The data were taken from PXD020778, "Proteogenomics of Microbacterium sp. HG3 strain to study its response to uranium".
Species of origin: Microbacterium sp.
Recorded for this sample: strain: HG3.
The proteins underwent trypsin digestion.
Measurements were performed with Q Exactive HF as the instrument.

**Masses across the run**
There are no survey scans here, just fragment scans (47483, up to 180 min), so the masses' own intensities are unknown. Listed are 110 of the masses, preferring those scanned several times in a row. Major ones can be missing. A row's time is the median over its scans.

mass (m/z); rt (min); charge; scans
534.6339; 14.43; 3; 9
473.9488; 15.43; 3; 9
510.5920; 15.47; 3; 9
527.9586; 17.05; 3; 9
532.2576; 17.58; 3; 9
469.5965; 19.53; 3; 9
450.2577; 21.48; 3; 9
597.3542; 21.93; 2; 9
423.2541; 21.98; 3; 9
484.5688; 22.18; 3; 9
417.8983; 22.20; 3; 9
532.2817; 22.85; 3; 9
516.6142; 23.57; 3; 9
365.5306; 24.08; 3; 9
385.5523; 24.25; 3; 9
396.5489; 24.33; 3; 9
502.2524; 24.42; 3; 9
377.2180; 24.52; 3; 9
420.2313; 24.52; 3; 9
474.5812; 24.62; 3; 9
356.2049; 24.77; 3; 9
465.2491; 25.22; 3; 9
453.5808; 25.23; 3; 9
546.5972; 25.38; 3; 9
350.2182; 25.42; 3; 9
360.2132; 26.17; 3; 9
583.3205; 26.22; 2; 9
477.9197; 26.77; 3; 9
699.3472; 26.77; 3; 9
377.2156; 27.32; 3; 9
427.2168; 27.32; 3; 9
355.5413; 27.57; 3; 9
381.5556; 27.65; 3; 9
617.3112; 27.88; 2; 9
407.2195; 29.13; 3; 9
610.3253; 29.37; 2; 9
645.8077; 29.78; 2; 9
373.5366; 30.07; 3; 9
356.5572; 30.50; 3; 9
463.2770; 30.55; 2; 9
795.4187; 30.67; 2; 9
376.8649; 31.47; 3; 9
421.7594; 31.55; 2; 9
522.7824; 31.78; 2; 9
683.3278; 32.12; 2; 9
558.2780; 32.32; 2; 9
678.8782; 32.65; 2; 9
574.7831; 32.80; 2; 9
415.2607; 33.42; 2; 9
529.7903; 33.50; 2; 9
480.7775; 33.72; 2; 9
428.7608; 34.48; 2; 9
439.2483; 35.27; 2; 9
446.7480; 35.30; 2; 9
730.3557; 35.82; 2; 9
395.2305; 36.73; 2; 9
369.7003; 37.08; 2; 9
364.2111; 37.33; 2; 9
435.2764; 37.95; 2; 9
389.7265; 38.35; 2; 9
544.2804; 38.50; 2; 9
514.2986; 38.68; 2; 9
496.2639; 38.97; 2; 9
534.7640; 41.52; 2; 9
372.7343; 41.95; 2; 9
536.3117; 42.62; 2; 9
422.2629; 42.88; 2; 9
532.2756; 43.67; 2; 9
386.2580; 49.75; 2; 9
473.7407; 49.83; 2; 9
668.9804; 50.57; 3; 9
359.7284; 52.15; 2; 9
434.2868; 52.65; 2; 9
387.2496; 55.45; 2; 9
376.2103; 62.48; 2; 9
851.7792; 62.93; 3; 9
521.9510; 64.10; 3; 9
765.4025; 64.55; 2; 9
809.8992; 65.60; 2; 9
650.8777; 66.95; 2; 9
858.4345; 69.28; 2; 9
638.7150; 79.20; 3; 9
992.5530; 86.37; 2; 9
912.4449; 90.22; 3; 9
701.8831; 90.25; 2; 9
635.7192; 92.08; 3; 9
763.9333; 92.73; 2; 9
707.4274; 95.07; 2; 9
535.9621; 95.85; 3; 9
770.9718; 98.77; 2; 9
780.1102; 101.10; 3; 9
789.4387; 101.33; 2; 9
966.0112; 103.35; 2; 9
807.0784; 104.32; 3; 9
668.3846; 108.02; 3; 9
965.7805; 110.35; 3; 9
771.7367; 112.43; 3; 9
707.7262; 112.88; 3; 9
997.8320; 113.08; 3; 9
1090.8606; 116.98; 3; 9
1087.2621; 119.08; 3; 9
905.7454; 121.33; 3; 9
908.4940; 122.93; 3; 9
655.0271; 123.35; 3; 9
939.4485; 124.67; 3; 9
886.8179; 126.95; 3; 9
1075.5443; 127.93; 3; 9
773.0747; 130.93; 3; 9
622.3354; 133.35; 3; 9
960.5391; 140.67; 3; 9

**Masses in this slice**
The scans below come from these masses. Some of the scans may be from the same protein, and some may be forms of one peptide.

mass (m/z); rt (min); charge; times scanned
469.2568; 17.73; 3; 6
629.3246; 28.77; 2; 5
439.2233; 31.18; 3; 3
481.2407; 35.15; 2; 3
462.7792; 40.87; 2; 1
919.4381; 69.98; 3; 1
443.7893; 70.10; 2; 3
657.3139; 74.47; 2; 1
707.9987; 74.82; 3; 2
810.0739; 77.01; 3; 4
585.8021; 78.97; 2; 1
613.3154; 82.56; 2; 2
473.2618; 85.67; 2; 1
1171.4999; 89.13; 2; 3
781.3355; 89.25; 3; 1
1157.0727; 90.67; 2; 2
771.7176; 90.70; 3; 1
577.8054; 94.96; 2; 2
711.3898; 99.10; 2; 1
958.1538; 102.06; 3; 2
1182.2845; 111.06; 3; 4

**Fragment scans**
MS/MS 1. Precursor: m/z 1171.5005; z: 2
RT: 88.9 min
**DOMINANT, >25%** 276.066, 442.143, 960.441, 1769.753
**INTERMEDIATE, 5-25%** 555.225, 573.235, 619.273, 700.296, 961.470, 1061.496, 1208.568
Annotated peaks: 619.273 (y6), 960.441 (y9 +PPF), 1061.496 (y10 +T), 1208.568 (y11 +F), 1769.753 (y16), 276.066 (b2 +C(cam)D), 573.235 (b5 +PSL), 442.143 (b4-H2O), 555.225 (b5-H2O)
ID: C(cam)DPSLPYDADFTPPFEGGDNK [0.90]
Source protein: Valine--tRNA ligase (valS, A0A4Y4B7A4, Microbacterium maritypicum)

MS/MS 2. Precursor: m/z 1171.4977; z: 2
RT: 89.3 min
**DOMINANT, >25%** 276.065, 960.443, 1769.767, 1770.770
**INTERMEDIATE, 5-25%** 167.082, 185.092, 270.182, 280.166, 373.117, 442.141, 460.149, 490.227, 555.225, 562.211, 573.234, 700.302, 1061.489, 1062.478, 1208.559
Same precursor as scan 1 and at about the same time. Shared peaks include scan 1's b2, b5, y9, y10, y11 and y16.
Annotated peaks: 490.227 (y5), 960.443 (y9), 1061.489 (y10 +T), 1208.559 (y11 +F), 1769.767 (y16), 276.065 (b2 +C(cam)D), 373.117 (b3 +P), 460.149 (b4 +S), 573.234 (b5 +L), 442.141 (b4-H2O), 555.225 (b5-H2O), 167.082 (PS-H2O internal), 185.092 (PS internal), 562.211 (PYDAD internal)
ID: C(cam)DPSLPYDADFTPPFEGGDNK [0.90]
Source protein: Valine--tRNA ligase (valS, A0A4Y4B7A4, Microbacterium maritypicum)

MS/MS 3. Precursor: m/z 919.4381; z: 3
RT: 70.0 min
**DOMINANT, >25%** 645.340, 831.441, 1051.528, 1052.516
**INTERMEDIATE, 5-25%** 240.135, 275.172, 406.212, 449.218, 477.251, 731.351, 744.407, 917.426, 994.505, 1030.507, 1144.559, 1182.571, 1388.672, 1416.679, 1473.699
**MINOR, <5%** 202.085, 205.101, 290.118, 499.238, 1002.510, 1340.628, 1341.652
Annotated peaks: 275.172 (y3 +GAK), 406.212 (y4 +M), 477.251 (y5 +A), 645.340 (y7 +PA), 744.407 (y8 +V), 831.441 (y9 +S), 994.505 (y10 +Y), 1051.528 (y11 +G), 1182.571 (y12 +M), 1340.628 (y14 +GT), 449.218 (b3 +YER), 731.351 (b6 +PNA), 917.426 (b7 +W), 1030.507 (b8 +L), 1144.559 (b9 +N), 1416.679 (b13), 1473.699 (b14 +G), 1388.672 (a13), 202.085 (NS internal), 240.135 (PAA internal), 290.118 (GTM internal), 499.238 (PAAMGA internal)
ID: YERPNAWLNSGGAGTMGYSVPAAMGAK [0.99]
Source protein: Acetolactate synthase (PWF71_09400, A0AAJ5SGX7, Microbacterium maritypicum)

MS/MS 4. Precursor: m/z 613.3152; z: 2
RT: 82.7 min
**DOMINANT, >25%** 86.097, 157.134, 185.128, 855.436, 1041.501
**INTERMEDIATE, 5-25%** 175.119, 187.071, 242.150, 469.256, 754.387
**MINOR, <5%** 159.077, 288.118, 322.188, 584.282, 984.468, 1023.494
Annotated peaks: 175.119 (y1 +R), 322.188 (y2 +F), 469.256 (y3 +F), 584.282 (y4 +D), 754.387 (y6 +GL), 855.436 (y7 +T), 1041.501 (y9 +GE), 185.128 (b2 +AI), 242.150 (b3 +G), 1023.494 (y9-H2O), 157.134 (a2), 159.077 (TG internal), 187.071 (GE internal), 288.118 (GET internal), 86.097 (immonium L/I)
ID: AIGETGLDFFR [0.99]
Source protein: TatD family hydrolase (PWF71_11905, A0AAJ5SHN1, Microbacterium maritypicum)

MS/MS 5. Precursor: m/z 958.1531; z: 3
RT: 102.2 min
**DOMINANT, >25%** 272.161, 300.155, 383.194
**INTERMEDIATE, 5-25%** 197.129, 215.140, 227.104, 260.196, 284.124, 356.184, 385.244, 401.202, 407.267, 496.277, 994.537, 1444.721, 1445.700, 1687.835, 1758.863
Annotated peaks: 260.196 (y2 +IK), 407.267 (y3 +F), 994.537 (y8), 1444.721 (y12), 1687.835 (y15 +SGV), 1758.863 (y16 +A), 300.155 (b3 +IGE), 496.277 (b5-H2O), 272.161 (a3), 197.129 (LT-H2O internal), 215.140 (LT internal), 227.104 (PE internal), 284.124 (GPE internal), 401.202 (GELT internal)
ID: IGELTGPEGIFASGVGQHQMWAAQFIK [0.90]
Source protein: Acetolactate synthase (PWF71_09400, A0AAJ5SGX7, Microbacterium maritypicum)

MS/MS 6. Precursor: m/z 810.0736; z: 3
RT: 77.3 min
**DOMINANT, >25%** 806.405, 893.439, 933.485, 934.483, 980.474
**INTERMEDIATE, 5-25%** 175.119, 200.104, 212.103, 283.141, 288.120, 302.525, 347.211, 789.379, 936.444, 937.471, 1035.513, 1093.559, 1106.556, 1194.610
Annotated peaks: 175.119 (y1 +R), 806.405 (y6), 893.439 (y7 +S), 980.474 (y8 +S), 1093.559 (y9 +I), 1194.610 (y10 +T), 347.211 (b3 +KFA), 789.379 (b7), 936.444 (b8 +F), 1035.513 (b9 +V), 1106.556 (b10 +A), 200.104 (AQ internal)
ID: KFAPSEEFVAQTISSPELYER [0.99]

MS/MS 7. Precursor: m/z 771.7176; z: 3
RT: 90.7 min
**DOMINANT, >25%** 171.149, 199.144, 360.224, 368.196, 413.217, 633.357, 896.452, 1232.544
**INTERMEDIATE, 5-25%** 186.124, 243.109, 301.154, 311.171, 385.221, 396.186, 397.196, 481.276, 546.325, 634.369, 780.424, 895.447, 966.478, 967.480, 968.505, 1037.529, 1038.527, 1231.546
Annotated peaks: 360.224 (y3 +NVK), 546.325 (y5 +SV), 633.357 (y6 +S), 780.424 (y7 +F), 895.447 (y8 +D), 966.478 (y9 +A), 1037.529 (y10 +A), 243.109 (b3 +GGQ), 413.217 (b5 +GL), 396.186 (b5-NH3), 385.221 (a5), 967.480 (y9 M+1), 1038.527 (y10 M+1)
ID: GGQGLIGYIDSSQAADFSSVNVK [0.90]

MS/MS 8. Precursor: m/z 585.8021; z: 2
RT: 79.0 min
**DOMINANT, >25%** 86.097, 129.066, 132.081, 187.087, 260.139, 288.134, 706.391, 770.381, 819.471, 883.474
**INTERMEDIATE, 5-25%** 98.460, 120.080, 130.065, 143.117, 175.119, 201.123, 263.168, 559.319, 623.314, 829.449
Annotated peaks: 175.119 (y1 +R), 623.314 (y5), 770.381 (y6 +F), 883.474 (y7 +L), 288.134 (b2 +TW), 559.319 (y5-CH4SO), 706.391 (y6-CH4SO), 819.471 (y7-CH4SO), 260.139 (a2), 86.097 (immonium L/I), 120.080 (immonium F)
ID: TWLFSTM(ox)LR [0.99]
Source protein: Valine--tRNA ligase (valS, A0A4Y4B7A4, Microbacterium maritypicum)

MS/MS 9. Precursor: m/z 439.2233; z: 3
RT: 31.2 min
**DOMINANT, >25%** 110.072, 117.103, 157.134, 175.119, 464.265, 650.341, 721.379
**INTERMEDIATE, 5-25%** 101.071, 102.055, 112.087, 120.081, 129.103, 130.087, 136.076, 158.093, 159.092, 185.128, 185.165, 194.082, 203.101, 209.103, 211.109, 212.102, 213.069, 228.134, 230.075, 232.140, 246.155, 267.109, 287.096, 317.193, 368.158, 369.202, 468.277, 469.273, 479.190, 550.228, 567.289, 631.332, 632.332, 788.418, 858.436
Annotated peaks: none
ID: unassigned

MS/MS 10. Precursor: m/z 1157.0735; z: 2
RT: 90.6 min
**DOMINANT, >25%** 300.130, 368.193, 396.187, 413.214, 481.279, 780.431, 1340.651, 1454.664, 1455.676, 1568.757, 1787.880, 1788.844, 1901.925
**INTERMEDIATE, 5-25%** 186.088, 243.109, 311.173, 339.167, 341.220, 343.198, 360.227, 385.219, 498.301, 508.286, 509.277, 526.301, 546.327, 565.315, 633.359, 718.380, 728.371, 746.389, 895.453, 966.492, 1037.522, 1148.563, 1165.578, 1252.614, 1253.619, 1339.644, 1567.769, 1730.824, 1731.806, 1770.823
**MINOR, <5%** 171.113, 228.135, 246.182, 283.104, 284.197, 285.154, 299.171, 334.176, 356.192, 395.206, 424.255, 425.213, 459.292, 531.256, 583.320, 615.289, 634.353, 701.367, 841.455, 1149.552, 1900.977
Same neutral mass as scan 7, at another charge and at about the same time. The peaks in common include that scan's b5, y3, y5, y6, y7, y8, y9 and y10.
Annotated peaks: 246.182 (y2 +VK), 360.227 (y3 +N), 459.292 (y4 +V), 546.327 (y5 +S), 633.359 (y6 +S), 780.431 (y7 +F), 895.453 (y8 +D), 966.492 (y9 +A), 1037.522 (y10 +A), 1165.578 (y11 +Q), 1252.614 (y12 +S), 1339.644 (y13 +S), 1454.664 (y14 +D), 1567.769 (y15 +I), 1730.824 (y16 +Y), 243.109 (b3 +GGQ), 300.130 (b4 +G), 413.214 (b5 +L), 526.301 (b6 +I), 583.320 (b7 +G), 746.389 (b8 +Y), 1148.563 (b12), 343.198 (y3-NH3), 1770.823 (y17-NH3), 283.104 (b4-NH3), 395.206 (b5-H2O), 396.187 (b5-NH3), 508.286 (b6-H2O), 509.277 (b6-NH3), 565.315 (b7-H2O), 728.371 (b8-H2O), 841.455 (b9-H2O), 385.219 (a5), 498.301 (a6), 171.113 (GL internal), 186.088 (GQ internal), 284.197 (GLI internal), 299.171 (QGL internal), 334.176 (IGY internal), 341.220 (GLIG internal), 356.192 (GQGL internal), 1253.619 (y12 M+1), 1340.651 (y13 M+1), 1455.676 (y14 M+1)
ID: GGQGLIGYIDSSQAADFSSVNVK [0.99]

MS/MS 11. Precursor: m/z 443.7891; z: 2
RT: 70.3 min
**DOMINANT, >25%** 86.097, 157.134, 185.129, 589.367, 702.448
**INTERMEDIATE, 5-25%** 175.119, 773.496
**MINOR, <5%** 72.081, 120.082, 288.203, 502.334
Annotated peaks: 175.119 (y1 +R), 288.203 (y2 +L), 502.334 (y4 +TL), 589.367 (y5 +S), 702.448 (y6 +L), 185.129 (b2 +LA), 157.134 (a2), 86.097 (immonium L/I)
ID: LALSTLLR [0.99]
Source protein: Valine--tRNA ligase (valS, A0A4Y4B7A4, Microbacterium maritypicum)

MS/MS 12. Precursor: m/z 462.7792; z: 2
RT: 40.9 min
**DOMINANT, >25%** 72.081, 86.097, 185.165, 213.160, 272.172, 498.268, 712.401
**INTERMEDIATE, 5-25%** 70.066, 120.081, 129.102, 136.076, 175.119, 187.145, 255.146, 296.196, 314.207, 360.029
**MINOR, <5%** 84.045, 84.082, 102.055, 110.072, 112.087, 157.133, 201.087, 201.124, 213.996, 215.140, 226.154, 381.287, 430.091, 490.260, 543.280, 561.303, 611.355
Annotated peaks: 175.119 (y1 +R), 272.172 (y2 +P), 498.268 (y4 +PE), 611.355 (y5 +L), 712.401 (y6 +T), 213.160 (b2 +LV), 314.207 (b3 +T), 255.146 (y2-NH3), 296.196 (b3-H2O), 185.165 (a2), 187.145 (TL-CO internal), 201.124 (VT internal), 215.140 (TL internal), 70.066 (immonium P), 72.081 (immonium V), 84.045 (immonium E-H2O), 86.097 (immonium L/I), 102.055 (immonium E), 112.087 (immonium R-NH3)
ID: LVTLPEPR [0.99]
Source protein: Pyridoxal phosphate-dependent aminotransferase (NMQ05_11260, A0ACD4B2R4, Microbacterium maritypicum)

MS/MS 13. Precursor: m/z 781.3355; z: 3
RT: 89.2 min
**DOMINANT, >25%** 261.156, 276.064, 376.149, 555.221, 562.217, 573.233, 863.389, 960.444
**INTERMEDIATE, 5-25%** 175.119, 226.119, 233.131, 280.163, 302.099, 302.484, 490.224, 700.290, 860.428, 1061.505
Same neutral mass as scan 1, at another charge and at about the same time. The peaks in common include that scan's b2, b5 and y9.
Annotated peaks: 261.156 (y2 +NK), 490.224 (y5 +GGD), 863.389 (y8 +PFE), 960.444 (y9 +P), 276.064 (b2 +C(cam)D), 573.233 (b5 +PSL), 555.221 (b5-H2O), 302.099 (DAD internal), 376.149 (PYD internal), 562.217 (PYDAD internal)
ID: C(cam)DPSLPYDADFTPPFEGGDNK [0.90]
Source protein: Valine--tRNA ligase (valS, A0A4Y4B7A4, Microbacterium maritypicum)

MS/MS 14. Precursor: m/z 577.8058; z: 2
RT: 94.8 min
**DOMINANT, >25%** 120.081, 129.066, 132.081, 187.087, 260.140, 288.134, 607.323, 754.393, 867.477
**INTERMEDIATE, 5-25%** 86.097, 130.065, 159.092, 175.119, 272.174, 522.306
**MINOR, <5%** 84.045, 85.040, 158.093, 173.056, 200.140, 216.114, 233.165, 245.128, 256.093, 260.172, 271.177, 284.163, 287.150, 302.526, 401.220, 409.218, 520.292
Relative to scan 8, the neutral mass is about 15.99 Da lighter. Shared peaks include scan 8's b2 and y1. Shifted by that mass: that scan's y5 to 607.323, y6 to 754.393, y7 to 867.477.
Annotated peaks: 175.119 (y1 +R), 520.292 (y4 +TML), 607.323 (y5 +S), 754.393 (y6 +F), 867.477 (y7 +L), 288.134 (b2 +TW), 401.220 (b3 +L), 158.093 (y1-NH3), 271.177 (y2-NH3), 260.140 (a2), 86.097 (immonium L/I), 120.081 (immonium F), 159.092 (immonium W)
ID: TWLFSTMLR [0.99]
Source protein: Valine--tRNA ligase (valS, A0A4Y4B7A4, Microbacterium maritypicum)

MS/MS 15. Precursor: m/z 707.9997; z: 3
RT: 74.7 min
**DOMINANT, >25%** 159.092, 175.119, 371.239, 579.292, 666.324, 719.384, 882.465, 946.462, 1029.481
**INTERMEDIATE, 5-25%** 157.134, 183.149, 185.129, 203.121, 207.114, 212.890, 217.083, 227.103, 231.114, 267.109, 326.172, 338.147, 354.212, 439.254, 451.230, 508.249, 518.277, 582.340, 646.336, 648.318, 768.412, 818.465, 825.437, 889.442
Annotated peaks: 175.119 (y1 +R), 371.239 (y3 +PV), 518.277 (y4 +M(ox)), 646.336 (y5 +Q), 889.442 (y7 +GW), 946.462 (y8 +G), 267.109 (b2 +HE), 338.147 (b3 +A), 451.230 (b4 +L), 508.249 (b5 +G), 579.292 (b6 +A), 666.324 (b7 +S), 1029.481 (b10 +FTD), 354.212 (y3-NH3), 582.340 (y5-CH4SO), 825.437 (y7-CH4SO), 882.465 (y8-CH4SO), 648.318 (b7-H2O), 157.134 (AL-CO internal), 185.129 (AL internal), 217.083 (TD internal), 159.092 (immonium W)
ID: HEALGASFTDFGGWQM(ox)PVR [0.99]
Source protein: Glycine cleavage system protein T (NMQ05_11875, A0ACD4B2Q3, Microbacterium maritypicum)

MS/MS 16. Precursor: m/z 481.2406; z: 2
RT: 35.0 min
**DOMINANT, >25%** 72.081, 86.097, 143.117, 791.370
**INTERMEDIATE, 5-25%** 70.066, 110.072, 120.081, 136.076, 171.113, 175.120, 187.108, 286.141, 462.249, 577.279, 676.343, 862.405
Annotated peaks: 175.120 (y1 +R), 462.249 (y3 +WT), 577.279 (y4 +D), 676.343 (y5 +V), 791.370 (y6 +D), 862.405 (y7 +A), 171.113 (b2 +VA), 286.141 (b3 +D), 143.117 (a2), 72.081 (immonium V)
ID: VADVDWTR [0.99]

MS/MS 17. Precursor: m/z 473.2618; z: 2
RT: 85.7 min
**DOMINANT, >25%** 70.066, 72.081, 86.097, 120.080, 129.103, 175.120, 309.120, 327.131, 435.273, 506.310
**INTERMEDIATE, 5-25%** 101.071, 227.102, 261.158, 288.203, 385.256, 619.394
Annotated peaks: 175.120 (y1 +R), 288.203 (y2 +L), 435.273 (y3 +F), 506.310 (y4 +A), 619.394 (y5 +L), 327.131 (b3 +(pyro)-QSQ), 309.120 (b3-H2O), 86.097 (immonium L/I), 101.071 (immonium Q), 120.080 (immonium F)
ID: (pyro)-QSQLAFLR [0.99]
Source protein: Valine--tRNA ligase (valS, A0A4Y4B7A4, Microbacterium maritypicum)

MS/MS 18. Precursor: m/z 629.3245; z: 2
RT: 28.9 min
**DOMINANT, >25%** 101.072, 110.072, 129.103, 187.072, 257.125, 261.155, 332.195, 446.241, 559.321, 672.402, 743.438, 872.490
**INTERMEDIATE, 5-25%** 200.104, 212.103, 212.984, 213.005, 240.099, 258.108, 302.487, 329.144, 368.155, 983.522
Annotated peaks: 261.155 (y3 +GGK), 332.195 (y4 +A), 446.241 (y5 +N), 559.321 (y6 +I), 672.402 (y7 +I), 743.438 (y8 +A), 872.490 (y9 +E), 187.072 (b2 +EG), 258.108 (b3 +A), 129.103 (y1-H2O), 983.522 (y10-NH3), 240.099 (b3-H2O), 368.155 (b4-H2O), 200.104 (AQ internal), 257.125 (GAQ internal), 329.144 (AQE internal), 101.072 (immonium Q)
ID: EGAQEAIINAGGK [0.99]

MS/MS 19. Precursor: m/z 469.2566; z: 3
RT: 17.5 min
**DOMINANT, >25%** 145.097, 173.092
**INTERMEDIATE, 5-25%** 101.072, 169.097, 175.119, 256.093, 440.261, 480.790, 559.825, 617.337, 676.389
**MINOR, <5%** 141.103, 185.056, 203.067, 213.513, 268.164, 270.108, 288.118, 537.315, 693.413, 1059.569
Annotated peaks: 175.119 (y1 +R), 440.261 (y4 +PPA), 693.413 (y6 +PR), 480.790 (y9²⁺ +PAV), 559.825 (y11²⁺ +SA), 617.337 (y12²⁺ +D), 173.092 (b2 +TA), 288.118 (b3 +D), 676.389 (y6-NH3), 270.108 (b3-H2O), 145.097 (a2), 141.103 (AP-CO internal), 169.097 (AP internal), 185.056 (DS-H2O internal), 203.067 (DS internal), 268.164 (PAV internal)
ID: TADSAPAVPRPPAR [0.90]
Source protein: Acetolactate synthase (PWF71_09400, A0AAJ5SGX7, Microbacterium maritypicum)

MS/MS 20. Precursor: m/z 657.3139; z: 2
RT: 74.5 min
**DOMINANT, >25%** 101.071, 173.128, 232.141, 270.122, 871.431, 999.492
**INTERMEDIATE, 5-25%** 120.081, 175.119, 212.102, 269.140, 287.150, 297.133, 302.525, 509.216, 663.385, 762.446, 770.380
Annotated peaks: 175.119 (y1 +R), 232.141 (y2 +G), 770.380 (y6), 871.431 (y7 +T), 999.492 (y8 +Q), 297.133 (b2-H2O), 101.071 (a1), 287.150 (a2), 120.081 (immonium F)
ID: QWQTLFYDGR [0.90]
Source protein: Acetolactate synthase (PWF71_09400, A0AAJ5SGX7, Microbacterium maritypicum)

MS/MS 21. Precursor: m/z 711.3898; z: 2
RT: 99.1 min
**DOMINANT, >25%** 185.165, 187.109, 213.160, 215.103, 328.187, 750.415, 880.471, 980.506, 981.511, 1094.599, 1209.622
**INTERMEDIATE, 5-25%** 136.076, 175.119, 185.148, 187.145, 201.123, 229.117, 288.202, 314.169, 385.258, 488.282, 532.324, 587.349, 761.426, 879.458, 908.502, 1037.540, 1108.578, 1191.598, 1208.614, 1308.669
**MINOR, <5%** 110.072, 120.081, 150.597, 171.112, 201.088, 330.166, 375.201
Annotated peaks: 288.202 (y2 +RL), 488.282 (y4 +AE), 587.349 (y5 +V), 750.415 (y6 +Y), 879.458 (y7 +E), 980.506 (y8 +T), 1208.614 (y10 +DL), 213.160 (b2 +LV), 328.187 (b3 +D), 1191.598 (y10-NH3), 185.165 (a2), 171.112 (VA internal), 187.109 (VD-CO internal), 201.088 (AE internal), 201.123 (DL-CO internal), 215.103 (VD internal), 229.117 (DL internal), 330.166 (DLT internal), 136.076 (immonium Y), 981.511 (y8 M+1), 1209.622 (y10 M+1)
ID: LVDLTEYVAERL with an M+1 precursor [0.90]
Source protein: Type I glyceraldehyde-3-phosphate dehydrogenase (gap, A0ACD4B9X8, Microbacterium maritypicum)

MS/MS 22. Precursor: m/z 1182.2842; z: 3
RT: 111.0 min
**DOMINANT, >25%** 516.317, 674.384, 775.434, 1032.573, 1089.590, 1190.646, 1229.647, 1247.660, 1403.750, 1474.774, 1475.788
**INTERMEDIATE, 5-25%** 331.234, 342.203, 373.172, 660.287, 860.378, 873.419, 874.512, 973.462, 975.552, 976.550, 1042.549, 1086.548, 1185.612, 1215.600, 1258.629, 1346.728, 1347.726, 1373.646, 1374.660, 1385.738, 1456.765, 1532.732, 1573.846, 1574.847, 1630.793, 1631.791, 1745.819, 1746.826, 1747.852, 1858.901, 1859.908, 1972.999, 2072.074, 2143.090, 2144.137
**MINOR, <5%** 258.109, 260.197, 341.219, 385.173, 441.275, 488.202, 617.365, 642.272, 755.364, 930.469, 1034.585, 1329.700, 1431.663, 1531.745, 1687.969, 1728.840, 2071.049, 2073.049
Annotated peaks: 260.197 (y2 +LK), 331.234 (y3 +A), 516.317 (y5 +GQ), 617.365 (y6 +T), 674.384 (y7 +G), 775.434 (y8 +T), 874.512 (y9 +V), 975.552 (y10 +T), 1032.573 (y11 +G), 1089.590 (y12 +G), 1190.646 (y13 +T), 1247.660 (y14 +G), 1346.728 (y15 +V), 1403.750 (y16 +G), 1474.774 (y17 +A), 1573.846 (y18 +V), 660.287 (b6), 1042.549 (b9 +ILR), 1258.629 (b11 +DT), 1373.646 (b12 +D), 1531.745 (b14 +GT), 1630.793 (b15 +V), 1745.819 (b16 +D), 873.419 (b16²⁺), 1858.901 (b17 +I), 2071.049 (b19 +LV), 1229.647 (y14-H2O), 1329.700 (y15-NH3), 1385.738 (y16-H2O), 1456.765 (y17-H2O), 1185.612 (y26-H2O²⁺), 385.173 (b4-H2O), 642.272 (b6-H2O), 755.364 (b7-H2O), 258.109 (QE internal), 341.219 (LVAG internal), 342.203 (DIL internal), 373.172 (DGTV internal), 441.275 (VDIL internal), 976.550 (y10 M+1), 1347.726 (y15 M+1), 1374.660 (b12 M+1), 1475.788 (y17 M+1), 1574.847 (y18 M+1), 1631.791 (b15 M+1), 1746.826 (b16 M+1), 1859.908 (b17 M+1)
ID: ETTAQEILRDTDGTVDILVAGVGTGGTVTGTGQALK [0.99]

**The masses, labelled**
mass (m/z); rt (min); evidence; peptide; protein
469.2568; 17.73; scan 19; TADSAPAVPRPPAR; Acetolactate synthase (A0AAJ5SGX7)
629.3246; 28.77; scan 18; EGAQEAIINAGGK; -
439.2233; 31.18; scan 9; unlabelled; -
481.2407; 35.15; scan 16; VADVDWTR; -
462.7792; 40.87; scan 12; LVTLPEPR; Pyridoxal phosphate-dependent aminotransferase (A0ACD4B2R4)
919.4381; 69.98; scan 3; YERPNAWLNSGGAGTMGYSVPAAMGAK; Acetolactate synthase (A0AAJ5SGX7)
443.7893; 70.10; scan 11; LALSTLLR; valS
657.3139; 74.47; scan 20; QWQTLFYDGR; Acetolactate synthase (A0AAJ5SGX7)
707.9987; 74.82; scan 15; HEALGASFTDFGGWQM(ox)PVR; Glycine cleavage system protein T (A0ACD4B2Q3)
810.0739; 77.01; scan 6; KFAPSEEFVAQTISSPELYER; -
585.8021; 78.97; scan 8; TWLFSTM(ox)LR; valS
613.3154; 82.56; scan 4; AIGETGLDFFR; TatD family hydrolase (A0AAJ5SHN1)
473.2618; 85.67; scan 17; (pyro)-QSQLAFLR; valS
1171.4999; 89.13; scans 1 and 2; C(cam)DPSLPYDADFTPPFEGGDNK; valS
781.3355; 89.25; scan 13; C(cam)DPSLPYDADFTPPFEGGDNK; valS
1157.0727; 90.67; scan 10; GGQGLIGYIDSSQAADFSSVNVK; -
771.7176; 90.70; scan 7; GGQGLIGYIDSSQAADFSSVNVK; -
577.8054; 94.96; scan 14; TWLFSTMLR; valS
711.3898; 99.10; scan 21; LVDLTEYVAERL with an M+1 precursor; gap
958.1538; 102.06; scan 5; IGELTGPEGIFASGVGQHQMWAAQFIK; Acetolactate synthase (A0AAJ5SGX7)
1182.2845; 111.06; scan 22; ETTAQEILRDTDGTVDILVAGVGTGGTVTGTGQALK; -

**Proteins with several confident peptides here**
- Scans 1, 2, 8, 11, 13, 14 and 17: 4 peptides of Valine--tRNA ligase (valS, A0A4Y4B7A4, Microbacterium maritypicum). These scans cover residues 113-133, 190-197, 568-576 and 747-754 of its 871 residues.
- Scans 3, 5, 19 and 20: 4 peptides of Acetolactate synthase (PWF71_09400, A0AAJ5SGX7, Microbacterium maritypicum). These scans cover residues 2-15, 397-450 and 499-508 of its 600 residues.